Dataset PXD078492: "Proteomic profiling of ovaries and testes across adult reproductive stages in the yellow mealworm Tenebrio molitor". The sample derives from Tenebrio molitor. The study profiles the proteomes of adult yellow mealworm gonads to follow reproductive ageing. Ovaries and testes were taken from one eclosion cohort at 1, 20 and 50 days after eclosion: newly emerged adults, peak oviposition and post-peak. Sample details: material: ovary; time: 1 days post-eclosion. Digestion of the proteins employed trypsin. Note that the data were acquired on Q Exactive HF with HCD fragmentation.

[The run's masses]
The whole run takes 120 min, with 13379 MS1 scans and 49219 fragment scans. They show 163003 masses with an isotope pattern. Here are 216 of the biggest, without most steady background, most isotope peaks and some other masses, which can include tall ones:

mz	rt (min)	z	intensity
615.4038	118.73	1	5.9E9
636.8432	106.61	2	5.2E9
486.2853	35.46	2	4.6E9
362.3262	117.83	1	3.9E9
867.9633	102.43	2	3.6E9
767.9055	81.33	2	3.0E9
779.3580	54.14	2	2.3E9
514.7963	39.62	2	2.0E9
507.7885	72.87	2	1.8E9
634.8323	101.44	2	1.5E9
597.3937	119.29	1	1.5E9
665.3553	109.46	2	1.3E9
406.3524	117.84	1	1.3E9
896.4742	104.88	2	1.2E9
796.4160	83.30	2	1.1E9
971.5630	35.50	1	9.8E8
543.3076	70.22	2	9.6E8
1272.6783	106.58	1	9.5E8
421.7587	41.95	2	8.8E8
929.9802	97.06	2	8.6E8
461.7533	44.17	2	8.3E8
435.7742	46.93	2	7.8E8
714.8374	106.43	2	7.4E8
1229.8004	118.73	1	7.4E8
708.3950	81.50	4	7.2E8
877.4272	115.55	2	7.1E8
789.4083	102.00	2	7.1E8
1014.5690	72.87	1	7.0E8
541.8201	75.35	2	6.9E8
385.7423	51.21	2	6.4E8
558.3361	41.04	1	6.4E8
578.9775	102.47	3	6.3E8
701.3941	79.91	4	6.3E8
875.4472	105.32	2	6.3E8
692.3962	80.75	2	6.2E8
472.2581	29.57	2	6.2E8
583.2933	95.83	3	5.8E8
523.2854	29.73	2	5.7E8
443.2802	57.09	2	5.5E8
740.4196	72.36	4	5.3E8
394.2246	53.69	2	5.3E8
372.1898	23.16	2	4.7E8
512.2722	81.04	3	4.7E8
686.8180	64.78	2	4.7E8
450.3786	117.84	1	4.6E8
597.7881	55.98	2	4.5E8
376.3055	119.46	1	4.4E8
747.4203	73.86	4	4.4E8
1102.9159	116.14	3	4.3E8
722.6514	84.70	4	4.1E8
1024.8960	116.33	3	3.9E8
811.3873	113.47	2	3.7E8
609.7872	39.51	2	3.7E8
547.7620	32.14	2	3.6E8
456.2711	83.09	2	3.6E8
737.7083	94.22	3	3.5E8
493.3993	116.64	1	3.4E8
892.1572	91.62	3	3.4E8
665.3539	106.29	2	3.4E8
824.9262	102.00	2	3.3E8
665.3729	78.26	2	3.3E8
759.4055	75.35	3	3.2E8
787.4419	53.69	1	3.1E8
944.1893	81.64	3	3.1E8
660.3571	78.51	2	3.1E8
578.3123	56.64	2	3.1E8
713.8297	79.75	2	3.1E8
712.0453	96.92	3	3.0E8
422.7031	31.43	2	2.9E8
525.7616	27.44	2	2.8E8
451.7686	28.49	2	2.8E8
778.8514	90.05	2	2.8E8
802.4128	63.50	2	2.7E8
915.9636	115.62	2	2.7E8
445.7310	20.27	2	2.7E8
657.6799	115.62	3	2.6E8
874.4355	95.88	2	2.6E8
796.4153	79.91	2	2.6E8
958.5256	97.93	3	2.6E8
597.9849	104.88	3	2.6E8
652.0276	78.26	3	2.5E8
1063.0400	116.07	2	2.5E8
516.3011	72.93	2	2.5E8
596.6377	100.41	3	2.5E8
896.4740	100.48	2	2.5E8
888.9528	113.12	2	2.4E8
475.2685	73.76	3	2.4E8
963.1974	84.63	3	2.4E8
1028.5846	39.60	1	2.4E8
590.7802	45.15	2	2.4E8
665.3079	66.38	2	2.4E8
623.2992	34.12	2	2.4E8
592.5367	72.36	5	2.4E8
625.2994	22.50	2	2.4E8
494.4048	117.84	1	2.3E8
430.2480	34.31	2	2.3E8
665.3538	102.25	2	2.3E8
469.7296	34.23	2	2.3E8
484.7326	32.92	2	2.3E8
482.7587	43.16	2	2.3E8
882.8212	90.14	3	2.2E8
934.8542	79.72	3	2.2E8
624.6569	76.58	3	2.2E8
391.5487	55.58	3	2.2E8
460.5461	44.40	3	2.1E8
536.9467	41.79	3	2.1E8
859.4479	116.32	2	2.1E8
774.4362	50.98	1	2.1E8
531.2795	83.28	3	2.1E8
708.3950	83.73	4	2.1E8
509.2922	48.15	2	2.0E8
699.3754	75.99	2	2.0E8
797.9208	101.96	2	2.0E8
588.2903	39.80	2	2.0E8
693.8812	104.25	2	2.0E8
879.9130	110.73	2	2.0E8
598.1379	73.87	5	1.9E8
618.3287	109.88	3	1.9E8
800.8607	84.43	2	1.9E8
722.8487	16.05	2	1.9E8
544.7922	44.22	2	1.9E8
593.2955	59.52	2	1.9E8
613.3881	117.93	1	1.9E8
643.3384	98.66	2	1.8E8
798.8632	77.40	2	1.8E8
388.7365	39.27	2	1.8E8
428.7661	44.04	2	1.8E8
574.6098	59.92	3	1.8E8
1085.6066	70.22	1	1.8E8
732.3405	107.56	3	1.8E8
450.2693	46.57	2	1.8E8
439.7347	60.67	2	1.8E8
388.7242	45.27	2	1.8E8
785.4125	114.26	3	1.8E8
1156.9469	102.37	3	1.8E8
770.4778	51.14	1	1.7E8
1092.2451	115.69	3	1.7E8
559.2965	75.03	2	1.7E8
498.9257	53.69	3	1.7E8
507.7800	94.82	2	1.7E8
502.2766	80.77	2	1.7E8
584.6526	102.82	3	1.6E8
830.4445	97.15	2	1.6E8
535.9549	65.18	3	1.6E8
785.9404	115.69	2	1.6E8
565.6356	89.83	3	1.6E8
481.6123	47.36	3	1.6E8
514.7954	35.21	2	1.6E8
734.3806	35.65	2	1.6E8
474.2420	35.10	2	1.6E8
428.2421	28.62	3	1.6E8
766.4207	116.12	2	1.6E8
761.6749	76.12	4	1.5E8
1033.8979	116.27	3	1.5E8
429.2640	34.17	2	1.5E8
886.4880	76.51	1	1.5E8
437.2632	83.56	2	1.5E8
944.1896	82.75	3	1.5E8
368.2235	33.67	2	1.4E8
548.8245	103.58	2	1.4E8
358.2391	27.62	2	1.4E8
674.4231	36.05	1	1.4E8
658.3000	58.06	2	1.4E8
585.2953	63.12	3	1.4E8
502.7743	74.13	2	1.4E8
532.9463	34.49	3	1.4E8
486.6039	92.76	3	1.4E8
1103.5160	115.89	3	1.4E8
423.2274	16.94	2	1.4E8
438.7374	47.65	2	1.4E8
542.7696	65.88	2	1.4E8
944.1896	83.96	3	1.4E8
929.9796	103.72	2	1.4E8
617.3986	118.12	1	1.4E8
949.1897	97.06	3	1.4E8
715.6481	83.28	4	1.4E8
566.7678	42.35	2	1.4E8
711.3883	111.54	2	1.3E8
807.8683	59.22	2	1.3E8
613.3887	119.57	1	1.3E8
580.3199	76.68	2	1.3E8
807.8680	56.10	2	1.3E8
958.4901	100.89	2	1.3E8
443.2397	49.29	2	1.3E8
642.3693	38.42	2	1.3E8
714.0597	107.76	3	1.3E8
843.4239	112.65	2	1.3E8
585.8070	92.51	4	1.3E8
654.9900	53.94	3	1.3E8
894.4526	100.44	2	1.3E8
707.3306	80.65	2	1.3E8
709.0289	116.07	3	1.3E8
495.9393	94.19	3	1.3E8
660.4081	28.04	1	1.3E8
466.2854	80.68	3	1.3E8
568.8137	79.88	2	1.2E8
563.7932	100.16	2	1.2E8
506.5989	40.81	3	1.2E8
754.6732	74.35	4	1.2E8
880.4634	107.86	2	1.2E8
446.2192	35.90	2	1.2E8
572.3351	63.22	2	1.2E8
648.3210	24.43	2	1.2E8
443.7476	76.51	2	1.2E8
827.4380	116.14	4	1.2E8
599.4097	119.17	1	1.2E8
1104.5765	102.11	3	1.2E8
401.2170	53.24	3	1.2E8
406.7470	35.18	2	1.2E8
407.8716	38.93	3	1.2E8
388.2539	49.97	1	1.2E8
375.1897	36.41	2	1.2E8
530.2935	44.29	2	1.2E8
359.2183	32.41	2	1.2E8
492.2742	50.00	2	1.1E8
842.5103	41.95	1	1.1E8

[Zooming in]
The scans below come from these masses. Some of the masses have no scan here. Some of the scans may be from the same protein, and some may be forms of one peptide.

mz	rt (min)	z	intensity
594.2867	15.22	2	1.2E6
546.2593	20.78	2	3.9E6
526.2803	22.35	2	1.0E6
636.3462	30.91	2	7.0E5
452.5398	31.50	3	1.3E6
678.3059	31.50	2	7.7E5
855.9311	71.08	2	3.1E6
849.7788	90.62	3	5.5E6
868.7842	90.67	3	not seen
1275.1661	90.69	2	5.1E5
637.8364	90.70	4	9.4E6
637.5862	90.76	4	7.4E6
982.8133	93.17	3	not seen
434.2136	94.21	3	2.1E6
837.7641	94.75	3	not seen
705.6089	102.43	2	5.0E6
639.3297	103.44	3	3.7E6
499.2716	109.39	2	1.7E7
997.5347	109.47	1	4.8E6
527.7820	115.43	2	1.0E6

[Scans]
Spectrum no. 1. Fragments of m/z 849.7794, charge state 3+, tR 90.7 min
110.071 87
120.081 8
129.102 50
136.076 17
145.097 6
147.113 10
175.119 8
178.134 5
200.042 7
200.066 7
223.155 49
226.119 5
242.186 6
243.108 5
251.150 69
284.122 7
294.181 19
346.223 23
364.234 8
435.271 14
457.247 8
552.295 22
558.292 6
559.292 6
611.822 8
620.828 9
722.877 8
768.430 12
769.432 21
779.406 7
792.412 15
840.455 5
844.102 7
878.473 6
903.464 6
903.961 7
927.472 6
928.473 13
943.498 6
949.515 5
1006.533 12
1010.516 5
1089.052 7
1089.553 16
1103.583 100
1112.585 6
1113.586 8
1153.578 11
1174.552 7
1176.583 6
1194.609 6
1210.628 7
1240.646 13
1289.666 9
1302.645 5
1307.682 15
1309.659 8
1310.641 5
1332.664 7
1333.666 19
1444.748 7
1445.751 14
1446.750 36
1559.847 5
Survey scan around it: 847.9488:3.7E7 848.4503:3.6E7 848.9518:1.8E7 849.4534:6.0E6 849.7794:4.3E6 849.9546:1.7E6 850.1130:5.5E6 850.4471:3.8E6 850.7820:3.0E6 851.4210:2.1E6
Top hit: KLEGTNVTTYSLHPGAVQTDIFR (99%)
Assignments: 110.07 immonium H, 120.08 immonium F, 136.08 immonium Y, 175.12 y1, 223.16 LH-CO internal, 226.12 PGA internal, 242.19 b2, 251.15 LH internal, 435.27 y3, 552.30 y10^2, 611.82 y11-H2O^2, 620.83 y11^2, 722.88 b13^2, 779.41 y6, 844.10 prec-NH3^3, 878.47 y7, 903.46 y16^2, 903.96 y16^2 iso1, 927.47 b9-NH3, 949.52 y8, 1006.53 y9, 1089.05 y20^2, 1089.55 b10-H2O, 1103.58 y10, 1113.59 b21^2, 1153.58 y21^2, 1176.58 b11-H2O, 1194.61 b11, 1240.65 y11, 1289.67 b12-H2O, 1307.68 b12, 1444.75 b13

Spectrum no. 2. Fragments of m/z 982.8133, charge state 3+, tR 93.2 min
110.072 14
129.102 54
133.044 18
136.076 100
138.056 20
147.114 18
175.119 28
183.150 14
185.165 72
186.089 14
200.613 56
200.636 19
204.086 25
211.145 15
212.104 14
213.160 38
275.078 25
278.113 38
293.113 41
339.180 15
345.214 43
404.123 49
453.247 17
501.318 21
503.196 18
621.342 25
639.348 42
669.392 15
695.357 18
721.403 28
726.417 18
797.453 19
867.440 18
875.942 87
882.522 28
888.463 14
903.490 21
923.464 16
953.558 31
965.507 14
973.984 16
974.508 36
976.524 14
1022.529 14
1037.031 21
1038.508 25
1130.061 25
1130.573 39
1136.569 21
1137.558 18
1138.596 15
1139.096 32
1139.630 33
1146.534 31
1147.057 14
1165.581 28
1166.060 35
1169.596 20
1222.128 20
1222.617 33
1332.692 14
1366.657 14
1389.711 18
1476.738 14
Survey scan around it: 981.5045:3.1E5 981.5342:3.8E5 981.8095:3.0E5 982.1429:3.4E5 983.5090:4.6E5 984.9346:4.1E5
Top hit: LVYNYSEGQDLANSGPNFAGNLETNKK via the M+3 peak (45%); LVYNYSEGQDLAN[Deamidated]SGPNFAGNLETNKK via the M+2 peak (35%); LVYNYSEGQ[Deamidated]DLANSGPNFAGNLETNKK via the M+2 peak (5%)
A deamidated peptide is hard to tell from a heavier isotope of the unmodified one.
Assignments for the leading candidate: 129.10 y1-H2O, 136.08 immonium Y, 147.11 y1, 185.17 a2, 213.16 b2, 695.36 y13^2, 903.49 y8, 974.51 y9, 1332.69 y12, 1389.71 y13, 1476.74 y14

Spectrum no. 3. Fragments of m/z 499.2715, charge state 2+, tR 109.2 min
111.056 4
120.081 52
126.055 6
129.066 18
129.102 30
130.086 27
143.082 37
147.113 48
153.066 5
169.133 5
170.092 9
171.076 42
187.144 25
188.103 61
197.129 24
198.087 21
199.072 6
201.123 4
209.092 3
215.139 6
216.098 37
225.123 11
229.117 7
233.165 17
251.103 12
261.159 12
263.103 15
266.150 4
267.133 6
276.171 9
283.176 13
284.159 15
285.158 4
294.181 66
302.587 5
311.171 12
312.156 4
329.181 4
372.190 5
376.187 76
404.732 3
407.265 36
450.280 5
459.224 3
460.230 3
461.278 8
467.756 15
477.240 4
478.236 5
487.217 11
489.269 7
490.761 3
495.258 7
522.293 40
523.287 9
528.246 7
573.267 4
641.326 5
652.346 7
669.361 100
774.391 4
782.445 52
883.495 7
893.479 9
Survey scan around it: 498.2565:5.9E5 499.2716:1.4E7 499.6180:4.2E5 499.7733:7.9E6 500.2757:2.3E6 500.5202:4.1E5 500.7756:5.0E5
Top hit: NTLFDLFK (99%)
Assignments: 120.08 immonium F, 129.10 y1-H2O, 130.09 y1-NH3, 147.11 y1, 187.14 TL-CO internal, 188.10 a2, 197.13 TL-H2O internal, 198.09 b2-H2O, 199.07 b2-NH3, 201.12 DL-CO internal, 215.14 TL internal, 216.10 b2, 229.12 DL internal, 233.17 LF-CO internal, 261.16 LF internal, 263.10 FD internal, 276.17 y2-H2O, 294.18 y2, 311.17 b3-H2O, 312.16 b3-NH3, 329.18 b3, 376.19 LFD internal, 407.27 y3, 459.22 b4-NH3, 489.27 LFDL internal, 490.76 prec-NH3^2, 522.29 y4, 573.27 b5-H2O, 669.36 y5, 782.45 y6, 883.50 y7

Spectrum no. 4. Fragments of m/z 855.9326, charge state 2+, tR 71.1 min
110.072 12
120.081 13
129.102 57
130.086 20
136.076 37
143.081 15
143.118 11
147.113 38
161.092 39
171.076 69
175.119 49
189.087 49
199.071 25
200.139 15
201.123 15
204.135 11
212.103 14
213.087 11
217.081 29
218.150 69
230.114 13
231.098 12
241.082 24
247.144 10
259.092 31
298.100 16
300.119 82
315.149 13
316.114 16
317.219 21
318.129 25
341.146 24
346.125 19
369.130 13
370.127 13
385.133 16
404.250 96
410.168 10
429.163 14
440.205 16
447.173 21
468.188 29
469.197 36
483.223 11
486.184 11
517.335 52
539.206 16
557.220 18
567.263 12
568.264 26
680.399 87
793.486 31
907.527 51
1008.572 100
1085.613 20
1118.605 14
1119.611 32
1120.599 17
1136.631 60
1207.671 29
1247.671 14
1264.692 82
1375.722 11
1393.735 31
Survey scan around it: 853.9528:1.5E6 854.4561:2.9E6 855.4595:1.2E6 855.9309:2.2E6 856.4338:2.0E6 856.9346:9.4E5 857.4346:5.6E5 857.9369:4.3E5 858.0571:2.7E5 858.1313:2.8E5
Top hit: TSEEGAQTNIYLSVAK (99%)
Assignments: 129.10 y1-H2O, 130.09 y1-NH3, 136.08 immonium Y, 147.11 y1, 161.09 a2, 171.08 b2-H2O, 189.09 b2, 199.07 SE-H2O internal, 200.14 y2-H2O, 201.12 y2-NH3, 212.10 QT-H2O internal, 217.08 SE internal, 218.15 y2, 230.11 QT internal, 231.10 EE-CO internal, 241.08 EE-H2O internal, 259.09 EE internal, 300.12 b3-H2O, 316.11 EEG internal, 317.22 y3, 318.13 b3, 346.13 SEE internal, 404.25 y4, 429.16 b4-H2O, 447.17 b4, 486.18 b5-H2O, 517.34 y5, 557.22 b6-H2O, 680.40 y6, 793.49 y7, 907.53 y8, 1008.57 y9, 1119.61 y10-NH3, 1136.63 y10, 1207.67 y11, 1247.67 y12-NH3, 1264.69 y12, 1375.72 y13-H2O, 1393.74 y13

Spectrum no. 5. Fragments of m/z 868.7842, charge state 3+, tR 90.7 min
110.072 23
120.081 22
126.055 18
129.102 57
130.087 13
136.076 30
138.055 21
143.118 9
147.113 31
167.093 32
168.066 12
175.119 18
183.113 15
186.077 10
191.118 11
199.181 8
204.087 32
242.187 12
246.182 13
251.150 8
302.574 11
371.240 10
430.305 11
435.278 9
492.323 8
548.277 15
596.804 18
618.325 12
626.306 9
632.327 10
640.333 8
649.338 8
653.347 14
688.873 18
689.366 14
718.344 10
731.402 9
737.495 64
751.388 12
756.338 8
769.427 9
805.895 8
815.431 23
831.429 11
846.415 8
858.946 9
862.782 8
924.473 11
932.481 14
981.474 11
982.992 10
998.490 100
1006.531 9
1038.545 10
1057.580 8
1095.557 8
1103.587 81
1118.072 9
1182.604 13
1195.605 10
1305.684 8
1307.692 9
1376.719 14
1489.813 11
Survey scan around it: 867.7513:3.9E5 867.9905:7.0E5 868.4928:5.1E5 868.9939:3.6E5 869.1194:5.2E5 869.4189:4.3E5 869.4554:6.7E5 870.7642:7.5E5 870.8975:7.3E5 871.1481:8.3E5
Top hit: KLEGTNVTTYSLH[Carbamidomethyl]PGAVQTDIFR (40%)
Assignments: 110.07 immonium H, 120.08 immonium F, 136.08 immonium Y, 175.12 y1, 242.19 b2, 435.28 y3, 626.31 b6-NH3, 640.33 y11-H2O^2, 649.34 y11^2, 751.39 b13^2, 862.78 prec-H2O^3, 932.48 y8-NH3, 1006.53 y9, 1038.55 y18^2, 1103.59 y10, 1307.69 b12

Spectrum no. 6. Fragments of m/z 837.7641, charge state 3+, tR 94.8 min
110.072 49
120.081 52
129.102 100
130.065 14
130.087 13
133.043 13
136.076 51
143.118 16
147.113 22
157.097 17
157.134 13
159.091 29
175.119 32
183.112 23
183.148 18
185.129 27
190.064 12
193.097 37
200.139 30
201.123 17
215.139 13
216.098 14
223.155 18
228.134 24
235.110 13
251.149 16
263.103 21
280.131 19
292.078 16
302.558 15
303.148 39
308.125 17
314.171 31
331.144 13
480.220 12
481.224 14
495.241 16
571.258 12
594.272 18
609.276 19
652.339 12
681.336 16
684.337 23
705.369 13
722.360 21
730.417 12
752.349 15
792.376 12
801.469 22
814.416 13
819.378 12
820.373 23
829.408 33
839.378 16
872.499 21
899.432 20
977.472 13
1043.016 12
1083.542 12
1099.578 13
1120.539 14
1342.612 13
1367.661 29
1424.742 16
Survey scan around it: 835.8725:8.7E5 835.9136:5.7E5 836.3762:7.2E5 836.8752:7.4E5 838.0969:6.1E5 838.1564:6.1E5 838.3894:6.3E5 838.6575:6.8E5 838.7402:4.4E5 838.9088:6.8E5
Top hit: IAEINQNTGDGDLANLAALEANRK (90%)
Assignments: 129.10 y1-H2O, 130.09 y1-NH3, 147.11 y1, 157.13 a2, 185.13 b2, 314.17 b3, 652.34 b6-NH3, 730.42 y6, 801.47 y7, 814.42 y16^2, 872.50 y8, 977.47 y19-NH3^2, 1043.02 y20^2, 1099.58 y21^2

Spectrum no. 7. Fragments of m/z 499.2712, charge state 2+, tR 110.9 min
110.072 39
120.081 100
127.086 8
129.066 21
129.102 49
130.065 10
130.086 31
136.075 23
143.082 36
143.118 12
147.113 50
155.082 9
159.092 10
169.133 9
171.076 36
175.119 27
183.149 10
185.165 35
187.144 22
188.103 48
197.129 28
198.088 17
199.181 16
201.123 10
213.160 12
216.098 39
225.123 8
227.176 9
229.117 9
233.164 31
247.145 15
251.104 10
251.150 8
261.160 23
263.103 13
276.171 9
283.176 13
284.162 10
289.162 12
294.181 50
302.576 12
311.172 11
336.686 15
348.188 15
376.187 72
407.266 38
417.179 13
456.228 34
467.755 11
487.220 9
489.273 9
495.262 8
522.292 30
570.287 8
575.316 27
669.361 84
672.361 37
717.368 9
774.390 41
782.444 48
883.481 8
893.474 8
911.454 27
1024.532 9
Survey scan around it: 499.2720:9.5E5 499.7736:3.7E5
The same precursor as scan 3, but 2 min later. Shared peaks include scan 3's b2, y1, y2, y3, y4, y5 and y6.
Top hit: NTLFDLFK (99%)
Assignments: 120.08 immonium F, 129.10 y1-H2O, 130.09 y1-NH3, 147.11 y1, 188.10 a2, 198.09 b2-H2O, 216.10 b2, 276.17 y2-H2O, 294.18 y2, 311.17 b3-H2O, 376.19 LFD internal, 407.27 y3, 489.27 LFDL internal, 522.29 y4, 669.36 y5, 782.44 y6

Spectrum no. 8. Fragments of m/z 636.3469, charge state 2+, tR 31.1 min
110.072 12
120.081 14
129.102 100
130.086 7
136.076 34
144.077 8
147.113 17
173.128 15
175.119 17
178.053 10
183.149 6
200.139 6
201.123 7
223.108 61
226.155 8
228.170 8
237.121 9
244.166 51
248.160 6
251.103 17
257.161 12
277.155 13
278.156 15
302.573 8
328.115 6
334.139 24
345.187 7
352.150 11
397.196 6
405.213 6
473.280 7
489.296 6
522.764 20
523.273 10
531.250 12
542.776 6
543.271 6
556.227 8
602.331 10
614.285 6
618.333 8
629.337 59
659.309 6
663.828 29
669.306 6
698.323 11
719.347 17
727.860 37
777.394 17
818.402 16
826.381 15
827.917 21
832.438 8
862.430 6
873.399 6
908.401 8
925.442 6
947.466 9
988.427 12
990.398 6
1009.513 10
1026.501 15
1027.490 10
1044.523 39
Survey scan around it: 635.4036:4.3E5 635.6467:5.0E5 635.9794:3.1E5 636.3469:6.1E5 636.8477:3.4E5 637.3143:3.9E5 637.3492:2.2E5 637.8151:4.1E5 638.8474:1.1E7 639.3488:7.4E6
Top hit: KVPDDVEIQTK (90%)
Assignments: 129.10 y1-H2O, 130.09 y1-NH3, 147.11 y1, 228.17 b2, 248.16 y2, 522.76 y9^2, 832.44 y7, 947.47 y8, 1026.50 y9-H2O, 1027.49 y9-NH3, 1044.52 y9

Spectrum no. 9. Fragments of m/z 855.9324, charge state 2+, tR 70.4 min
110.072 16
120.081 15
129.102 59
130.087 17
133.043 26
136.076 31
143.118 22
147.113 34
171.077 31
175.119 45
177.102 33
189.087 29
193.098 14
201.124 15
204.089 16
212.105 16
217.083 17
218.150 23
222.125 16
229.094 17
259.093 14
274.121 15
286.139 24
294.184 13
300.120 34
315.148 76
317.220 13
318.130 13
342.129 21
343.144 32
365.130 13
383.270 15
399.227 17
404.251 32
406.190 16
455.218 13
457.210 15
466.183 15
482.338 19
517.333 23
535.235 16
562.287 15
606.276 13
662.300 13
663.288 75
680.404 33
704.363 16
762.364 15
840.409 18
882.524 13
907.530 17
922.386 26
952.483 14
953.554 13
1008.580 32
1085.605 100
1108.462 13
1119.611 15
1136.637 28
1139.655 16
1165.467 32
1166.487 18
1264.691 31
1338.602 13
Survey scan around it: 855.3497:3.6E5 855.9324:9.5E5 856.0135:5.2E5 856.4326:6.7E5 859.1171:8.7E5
Same precursor as scan 4. The peaks in common include scan 4's y3, y4, y5, y6, y8, y9, y10 and y12.
Top hit: TSEEGAQTNIYLSVAK (99%)
Assignments: 129.10 y1-H2O, 130.09 y1-NH3, 136.08 immonium Y, 147.11 y1, 171.08 b2-H2O, 189.09 b2, 201.12 y2-NH3, 218.15 y2, 300.12 b3-H2O, 317.22 y3, 318.13 b3, 404.25 y4, 517.33 y5, 680.40 y6, 907.53 y8, 1008.58 y9, 1119.61 y10-NH3, 1136.64 y10, 1264.69 y12

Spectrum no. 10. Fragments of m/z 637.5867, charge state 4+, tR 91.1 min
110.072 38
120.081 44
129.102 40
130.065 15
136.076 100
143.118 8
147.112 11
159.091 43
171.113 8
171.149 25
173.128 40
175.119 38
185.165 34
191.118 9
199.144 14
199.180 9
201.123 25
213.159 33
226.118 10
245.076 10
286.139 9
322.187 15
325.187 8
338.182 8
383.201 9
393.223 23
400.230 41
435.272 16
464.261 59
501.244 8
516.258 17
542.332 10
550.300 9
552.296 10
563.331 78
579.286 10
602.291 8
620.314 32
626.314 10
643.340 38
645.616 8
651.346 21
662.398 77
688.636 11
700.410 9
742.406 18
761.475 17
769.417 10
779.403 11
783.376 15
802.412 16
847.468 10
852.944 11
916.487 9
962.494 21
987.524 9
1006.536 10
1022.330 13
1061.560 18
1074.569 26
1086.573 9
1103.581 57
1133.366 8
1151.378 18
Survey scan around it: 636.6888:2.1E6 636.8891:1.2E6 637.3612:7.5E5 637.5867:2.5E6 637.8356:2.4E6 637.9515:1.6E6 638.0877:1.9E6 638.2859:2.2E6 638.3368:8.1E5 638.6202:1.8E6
The same neutral mass as scan 1, at another charge and at about the same time. The peaks in common include that scan's y1, y3, y6, y9, y10 and y10^2.
Top hit: KLEGTNVTTYSLHPGAVQTDIFR (99%)
Assignments: 110.07 immonium H, 120.08 immonium F, 136.08 immonium Y, 175.12 y1, 226.12 PGA internal, 322.19 y2, 325.19 PGAV internal, 338.18 SLH internal, 435.27 y3, 501.24 YSLH internal, 550.30 y4, 552.30 y10^2, 626.31 b6-NH3, 643.34 b6, 651.35 y5, 742.41 b7, 779.40 y6, 802.41 y14^2, 852.94 y15^2, 1006.54 y9, 1086.57 y10-NH3, 1103.58 y10

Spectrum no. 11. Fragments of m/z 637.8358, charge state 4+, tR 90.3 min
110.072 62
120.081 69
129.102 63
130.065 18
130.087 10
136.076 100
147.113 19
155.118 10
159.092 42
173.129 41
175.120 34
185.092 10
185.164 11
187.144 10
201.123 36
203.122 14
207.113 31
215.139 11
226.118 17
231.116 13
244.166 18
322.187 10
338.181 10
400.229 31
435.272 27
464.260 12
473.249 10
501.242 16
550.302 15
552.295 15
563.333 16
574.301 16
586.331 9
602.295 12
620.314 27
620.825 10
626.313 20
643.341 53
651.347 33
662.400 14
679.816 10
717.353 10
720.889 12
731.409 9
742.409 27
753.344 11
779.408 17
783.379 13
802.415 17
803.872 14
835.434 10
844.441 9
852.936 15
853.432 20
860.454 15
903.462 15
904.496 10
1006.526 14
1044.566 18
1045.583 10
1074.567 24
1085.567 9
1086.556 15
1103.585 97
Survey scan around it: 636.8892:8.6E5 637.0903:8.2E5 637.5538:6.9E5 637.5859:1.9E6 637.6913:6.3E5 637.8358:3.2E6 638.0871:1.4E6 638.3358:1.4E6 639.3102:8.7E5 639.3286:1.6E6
Top hit: KLEGTNVTTYSLHPGAVQTDIFR via the M+1 peak (99%)
Assignments: 110.07 immonium H, 120.08 immonium F, 136.08 immonium Y, 173.13 VT-CO internal, 175.12 y1, 201.12 VT internal, 226.12 PGA internal, 322.19 y2, 338.18 SLH internal, 435.27 y3, 550.30 y4, 552.30 y10^2, 620.83 y11^2, 626.31 b6-NH3, 643.34 b6, 651.35 y5, 720.89 y13^2, 742.41 b7, 779.41 y6, 802.42 y14^2, 835.43 b16^2, 852.94 y15^2, 853.43 y15^2 iso1, 903.46 y16^2, 1006.53 y9, 1085.57 y10-H2O, 1086.56 y10-NH3, 1103.59 y10

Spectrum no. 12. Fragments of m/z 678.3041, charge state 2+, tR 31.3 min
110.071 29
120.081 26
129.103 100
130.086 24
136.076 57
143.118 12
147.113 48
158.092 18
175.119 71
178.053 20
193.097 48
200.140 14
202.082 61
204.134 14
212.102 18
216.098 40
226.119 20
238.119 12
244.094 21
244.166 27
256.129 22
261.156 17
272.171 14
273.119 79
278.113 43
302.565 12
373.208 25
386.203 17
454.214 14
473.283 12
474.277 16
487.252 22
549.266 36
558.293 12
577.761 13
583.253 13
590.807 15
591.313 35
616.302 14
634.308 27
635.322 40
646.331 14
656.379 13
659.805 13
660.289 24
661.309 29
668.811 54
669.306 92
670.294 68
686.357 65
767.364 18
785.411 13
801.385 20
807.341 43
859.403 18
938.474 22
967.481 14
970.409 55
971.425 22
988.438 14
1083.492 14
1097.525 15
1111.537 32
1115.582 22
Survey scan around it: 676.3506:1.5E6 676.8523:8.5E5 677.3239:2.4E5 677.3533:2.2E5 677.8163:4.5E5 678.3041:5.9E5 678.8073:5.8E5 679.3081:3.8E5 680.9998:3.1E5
Top hit: SNALYHSEC[Carbamidomethyl]FK (99%)
Assignments: 110.07 immonium H, 120.08 immonium F, 129.10 y1-H2O, 130.09 y1-NH3, 136.08 immonium Y, 147.11 y1, 202.08 b2, 273.12 b3, 386.20 b4, 454.21 y3, 549.27 b5, 583.25 y4, 669.31 prec-H2O^2, 807.34 y6, 970.41 y7, 1083.49 y8

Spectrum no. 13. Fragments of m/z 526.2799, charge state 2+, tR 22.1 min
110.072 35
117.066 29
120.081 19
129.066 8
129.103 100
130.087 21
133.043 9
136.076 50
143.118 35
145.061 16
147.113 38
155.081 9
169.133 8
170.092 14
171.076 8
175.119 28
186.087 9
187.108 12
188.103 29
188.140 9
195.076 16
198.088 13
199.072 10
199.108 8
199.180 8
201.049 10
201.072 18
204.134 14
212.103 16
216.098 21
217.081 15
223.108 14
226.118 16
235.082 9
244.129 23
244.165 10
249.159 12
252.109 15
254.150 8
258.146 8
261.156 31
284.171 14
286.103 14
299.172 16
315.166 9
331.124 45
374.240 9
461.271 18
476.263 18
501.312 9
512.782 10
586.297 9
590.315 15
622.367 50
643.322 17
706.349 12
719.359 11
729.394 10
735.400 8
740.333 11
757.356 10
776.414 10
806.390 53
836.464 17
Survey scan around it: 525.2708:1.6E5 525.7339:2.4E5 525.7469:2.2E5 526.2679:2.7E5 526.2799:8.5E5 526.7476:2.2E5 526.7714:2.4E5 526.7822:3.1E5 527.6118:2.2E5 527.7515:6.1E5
Top hit: [Carbamidomethyl]-SADVPGLAHK (85%)
Assignments: 110.07 immonium H, 117.07 a1, 129.10 y1-H2O, 130.09 y1-NH3, 145.06 b1, 147.11 y1, 188.10 a2, 198.09 b2-H2O, 216.10 b2, 254.15 VPG internal, 284.17 y2, 331.12 b3, 476.26 PGLAH internal, 622.37 y6, 836.46 y8

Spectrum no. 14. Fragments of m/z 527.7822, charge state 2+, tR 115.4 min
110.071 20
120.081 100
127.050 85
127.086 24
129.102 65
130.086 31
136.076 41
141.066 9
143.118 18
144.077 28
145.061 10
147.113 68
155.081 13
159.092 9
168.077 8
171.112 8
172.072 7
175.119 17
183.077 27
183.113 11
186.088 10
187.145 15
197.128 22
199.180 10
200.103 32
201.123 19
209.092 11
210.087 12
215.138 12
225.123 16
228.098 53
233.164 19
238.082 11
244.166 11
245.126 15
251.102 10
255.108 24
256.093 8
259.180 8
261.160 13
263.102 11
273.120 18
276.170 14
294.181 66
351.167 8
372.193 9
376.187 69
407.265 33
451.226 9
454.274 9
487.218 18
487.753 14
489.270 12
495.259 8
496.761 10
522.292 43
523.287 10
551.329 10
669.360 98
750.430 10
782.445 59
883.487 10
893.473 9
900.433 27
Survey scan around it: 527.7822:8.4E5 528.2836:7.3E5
Compared with scan 3, this peptide measures about 57.02 Da heavier. Shared peaks include that scan's y1, y2, y3, y4, y5, y6 and y7. Shifted by that mass: scan 3's b2 to 273.12.
Top hit: [Carbamidomethyl]-NTLFDLFK (90%)
Assignments: 120.08 immonium F, 129.10 y1-H2O, 130.09 y1-NH3, 144.08 a1, 147.11 y1, 172.07 b1, 187.15 TL-CO internal, 197.13 TL-H2O internal, 215.14 TL internal, 233.16 LF-CO internal, 245.13 a2, 255.11 b2-H2O, 256.09 b2-NH3, 261.16 LF internal, 263.10 FD internal, 273.12 b2, 276.17 y2-H2O, 294.18 y2, 376.19 LFD internal, 407.27 y3, 489.27 LFDL internal, 522.29 y4, 669.36 y5, 782.45 y6, 883.49 y7

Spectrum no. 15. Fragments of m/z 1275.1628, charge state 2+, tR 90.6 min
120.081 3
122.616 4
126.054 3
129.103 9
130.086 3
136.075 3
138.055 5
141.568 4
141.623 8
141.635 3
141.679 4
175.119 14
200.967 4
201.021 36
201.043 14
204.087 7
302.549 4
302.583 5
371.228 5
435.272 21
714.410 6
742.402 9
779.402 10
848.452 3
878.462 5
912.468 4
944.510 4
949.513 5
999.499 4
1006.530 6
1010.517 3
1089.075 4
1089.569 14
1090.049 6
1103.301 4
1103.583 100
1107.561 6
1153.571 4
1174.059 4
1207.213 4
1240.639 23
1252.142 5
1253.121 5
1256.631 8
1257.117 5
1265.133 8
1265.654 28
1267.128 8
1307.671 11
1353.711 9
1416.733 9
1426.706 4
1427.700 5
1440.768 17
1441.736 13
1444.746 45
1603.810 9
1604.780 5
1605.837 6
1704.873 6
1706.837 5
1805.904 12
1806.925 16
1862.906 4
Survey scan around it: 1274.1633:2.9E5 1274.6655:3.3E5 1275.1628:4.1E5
Top hit: KLEGTNVTTYSLHPGAVQTDIFR via the M+2 peak (99%)
Assignments: 120.08 immonium F, 136.08 immonium Y, 175.12 y1, 371.23 b3, 435.27 y3, 714.41 a7, 742.40 b7, 779.40 y6, 878.46 y7, 944.51 b9, 949.51 y8, 999.50 b19^2, 1006.53 y9, 1089.57 b10-H2O, 1103.58 y10, 1107.56 b10, 1153.57 y21^2, 1240.64 y11, 1265.13 prec-H2O^2, 1265.65 prec-NH3^2, 1307.67 b12, 1353.71 y12, 1426.71 b13-H2O, 1427.70 b13-NH3, 1440.77 y13, 1444.75 b13, 1603.81 y14, 1704.87 y15, 1805.90 y16

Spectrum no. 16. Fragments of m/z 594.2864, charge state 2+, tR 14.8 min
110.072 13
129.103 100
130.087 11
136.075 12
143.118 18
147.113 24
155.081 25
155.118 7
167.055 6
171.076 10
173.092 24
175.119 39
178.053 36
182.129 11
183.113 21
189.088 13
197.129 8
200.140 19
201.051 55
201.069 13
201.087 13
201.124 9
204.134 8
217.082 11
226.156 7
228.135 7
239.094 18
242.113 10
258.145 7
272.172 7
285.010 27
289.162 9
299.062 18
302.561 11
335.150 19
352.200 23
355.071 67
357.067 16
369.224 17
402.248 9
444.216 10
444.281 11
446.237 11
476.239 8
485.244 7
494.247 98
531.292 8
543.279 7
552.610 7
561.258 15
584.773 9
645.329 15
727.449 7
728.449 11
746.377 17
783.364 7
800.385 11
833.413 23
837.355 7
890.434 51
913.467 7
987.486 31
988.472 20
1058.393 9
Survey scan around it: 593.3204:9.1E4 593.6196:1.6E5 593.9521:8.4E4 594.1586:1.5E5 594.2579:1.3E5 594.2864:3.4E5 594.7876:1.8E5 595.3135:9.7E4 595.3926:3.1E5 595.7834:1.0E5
Top hit: AEPGSTNEINR (99%)
Assignments: 173.09 a2, 175.12 y1, 201.09 b2, 242.11 PGS internal, 289.16 y2, 402.25 y3, 485.24 y9-H2O^2, 494.25 y9^2, 531.29 y4, 645.33 y5, 746.38 y6, 833.41 y7, 890.43 y8, 987.49 y9

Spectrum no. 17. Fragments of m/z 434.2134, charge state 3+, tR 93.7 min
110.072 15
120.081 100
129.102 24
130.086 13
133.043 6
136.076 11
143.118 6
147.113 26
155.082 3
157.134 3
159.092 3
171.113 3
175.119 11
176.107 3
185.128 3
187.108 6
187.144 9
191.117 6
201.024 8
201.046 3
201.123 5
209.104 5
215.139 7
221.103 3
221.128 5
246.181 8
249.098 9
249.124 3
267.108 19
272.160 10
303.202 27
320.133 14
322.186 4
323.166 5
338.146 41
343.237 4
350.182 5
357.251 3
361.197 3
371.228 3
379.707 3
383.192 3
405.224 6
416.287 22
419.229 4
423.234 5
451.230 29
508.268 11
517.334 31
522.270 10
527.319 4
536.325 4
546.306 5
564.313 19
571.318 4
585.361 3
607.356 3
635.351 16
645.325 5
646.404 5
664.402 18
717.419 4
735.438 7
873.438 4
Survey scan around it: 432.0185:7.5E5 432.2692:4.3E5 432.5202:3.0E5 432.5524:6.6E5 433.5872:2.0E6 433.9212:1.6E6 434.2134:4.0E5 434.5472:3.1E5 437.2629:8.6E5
Top hit: C[Carbamidomethyl]PGLDLHFWR (99%)
Assignments: 110.07 immonium H, 120.08 immonium F, 133.04 a1, 159.09 immonium W, 175.12 y1, 323.17 y4^2, 361.20 y2, 379.71 y5^2, 383.19 PGLD internal, 508.27 y3, 522.27 y8^2, 645.33 y4, 873.44 y6
Looks chimeric with: EHALLAFTLGVK (3+, m/z 433.59): 147.11 y1, 246.18 y2, 267.11 b2, 303.20 y3, 338.15 b3, 416.29 y4, 451.23 b4, 517.33 y5, 564.31 b5, 635.35 b6, 664.40 y6, 735.44 y7

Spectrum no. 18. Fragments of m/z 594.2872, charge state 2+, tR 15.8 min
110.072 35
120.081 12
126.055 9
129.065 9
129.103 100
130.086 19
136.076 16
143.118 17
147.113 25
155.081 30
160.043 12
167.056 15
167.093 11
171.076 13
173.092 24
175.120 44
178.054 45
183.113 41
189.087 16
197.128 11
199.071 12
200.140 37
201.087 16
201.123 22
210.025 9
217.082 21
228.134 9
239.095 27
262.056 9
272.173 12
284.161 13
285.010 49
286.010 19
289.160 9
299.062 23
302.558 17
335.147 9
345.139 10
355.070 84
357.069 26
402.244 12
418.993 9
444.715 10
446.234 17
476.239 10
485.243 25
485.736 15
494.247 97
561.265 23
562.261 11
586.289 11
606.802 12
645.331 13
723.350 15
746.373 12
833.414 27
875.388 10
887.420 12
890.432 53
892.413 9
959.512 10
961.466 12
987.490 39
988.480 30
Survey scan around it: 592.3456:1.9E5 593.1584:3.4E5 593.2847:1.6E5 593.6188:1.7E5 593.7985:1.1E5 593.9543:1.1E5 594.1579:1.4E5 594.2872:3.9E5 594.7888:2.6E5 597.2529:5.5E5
The same precursor as scan 16. Shared peaks include that scan's y2, y3, y5, y6, y7, y8, y9 and y9^2.
Top hit: AEPGSTNEINR (99%)
Assignments: 173.09 a2, 175.12 y1, 201.09 b2, 289.16 y2, 345.14 TNE internal, 402.24 y3, 485.24 y9-H2O^2, 485.74 y9-NH3^2, 494.25 y9^2, 645.33 y5, 746.37 y6, 833.41 y7, 890.43 y8, 987.49 y9

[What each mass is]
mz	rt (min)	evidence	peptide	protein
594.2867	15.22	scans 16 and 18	AEPGSTNEINR	Testin (A0A8J6HAL3)
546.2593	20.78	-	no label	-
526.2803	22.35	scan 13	[Carbamidomethyl]-SADVPGLAHK	Uncharacterized protein (A0A8J6HH50)
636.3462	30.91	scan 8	KVPDDVEIQTK	Testin (A0A8J6HAL3)
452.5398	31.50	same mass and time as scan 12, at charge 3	SNALYHSEC[Carbamidomethyl]FK	Testin (A0A8J6HAL3)
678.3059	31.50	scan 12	SNALYHSEC[Carbamidomethyl]FK	Testin (A0A8J6HAL3)
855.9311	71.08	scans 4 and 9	TSEEGAQTNIYLSVAK	Uncharacterized protein (A0A8J6HH50)
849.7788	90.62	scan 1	KLEGTNVTTYSLHPGAVQTDIFR	Uncharacterized protein (A0A8J6HH50)
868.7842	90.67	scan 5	KLEGTNVTTYSLH[Carbamidomethyl]PGAVQTDIFR (only a guess)	Uncharacterized protein (A0A8J6HH50), if the peptide is right
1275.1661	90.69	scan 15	KLEGTNVTTYSLHPGAVQTDIFR via the M+2 peak	Uncharacterized protein (A0A8J6HH50)
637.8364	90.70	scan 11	KLEGTNVTTYSLHPGAVQTDIFR via the M+1 peak	Uncharacterized protein (A0A8J6HH50)
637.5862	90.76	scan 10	KLEGTNVTTYSLHPGAVQTDIFR	Uncharacterized protein (A0A8J6HH50)
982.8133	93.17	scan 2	LVYNYSEGQDLANSGPNFAGNLETNKK via the M+3 peak (uncertain)	Testin (A0A8J6HAL3)
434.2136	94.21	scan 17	C[Carbamidomethyl]PGLDLHFWR	Testin (A0A8J6HAL3)
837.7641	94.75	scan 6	IAEINQNTGDGDLANLAALEANRK	Testin (A0A8J6HAL3)
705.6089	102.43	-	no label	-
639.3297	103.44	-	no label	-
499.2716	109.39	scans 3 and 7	NTLFDLFK	Uncharacterized protein (A0A8J6HH50)
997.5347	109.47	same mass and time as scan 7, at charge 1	NTLFDLFK	Uncharacterized protein (A0A8J6HH50)
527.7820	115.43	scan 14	[Carbamidomethyl]-NTLFDLFK	Uncharacterized protein (A0A8J6HH50)

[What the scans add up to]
- Scans 1, 3, 4, 7, 9, 10, 11, 13, 14 and 15: 4 peptides of Uncharacterized protein (GEV33_008517, A0A8J6HH50). These scans cover residues 565-587, 592-599, 605-620 and 641-650 of its 952 residues. Scan 5 may belong here too.
- Scans 2, 6, 8, 12, 16, 17 and 18: 6 peptides of Testin (GEV33_012020, A0A8J6HAL3). These scans cover residues 46-55, 298-324, 351-374, 447-457, 560-570 and 591-601 of its 759 residues.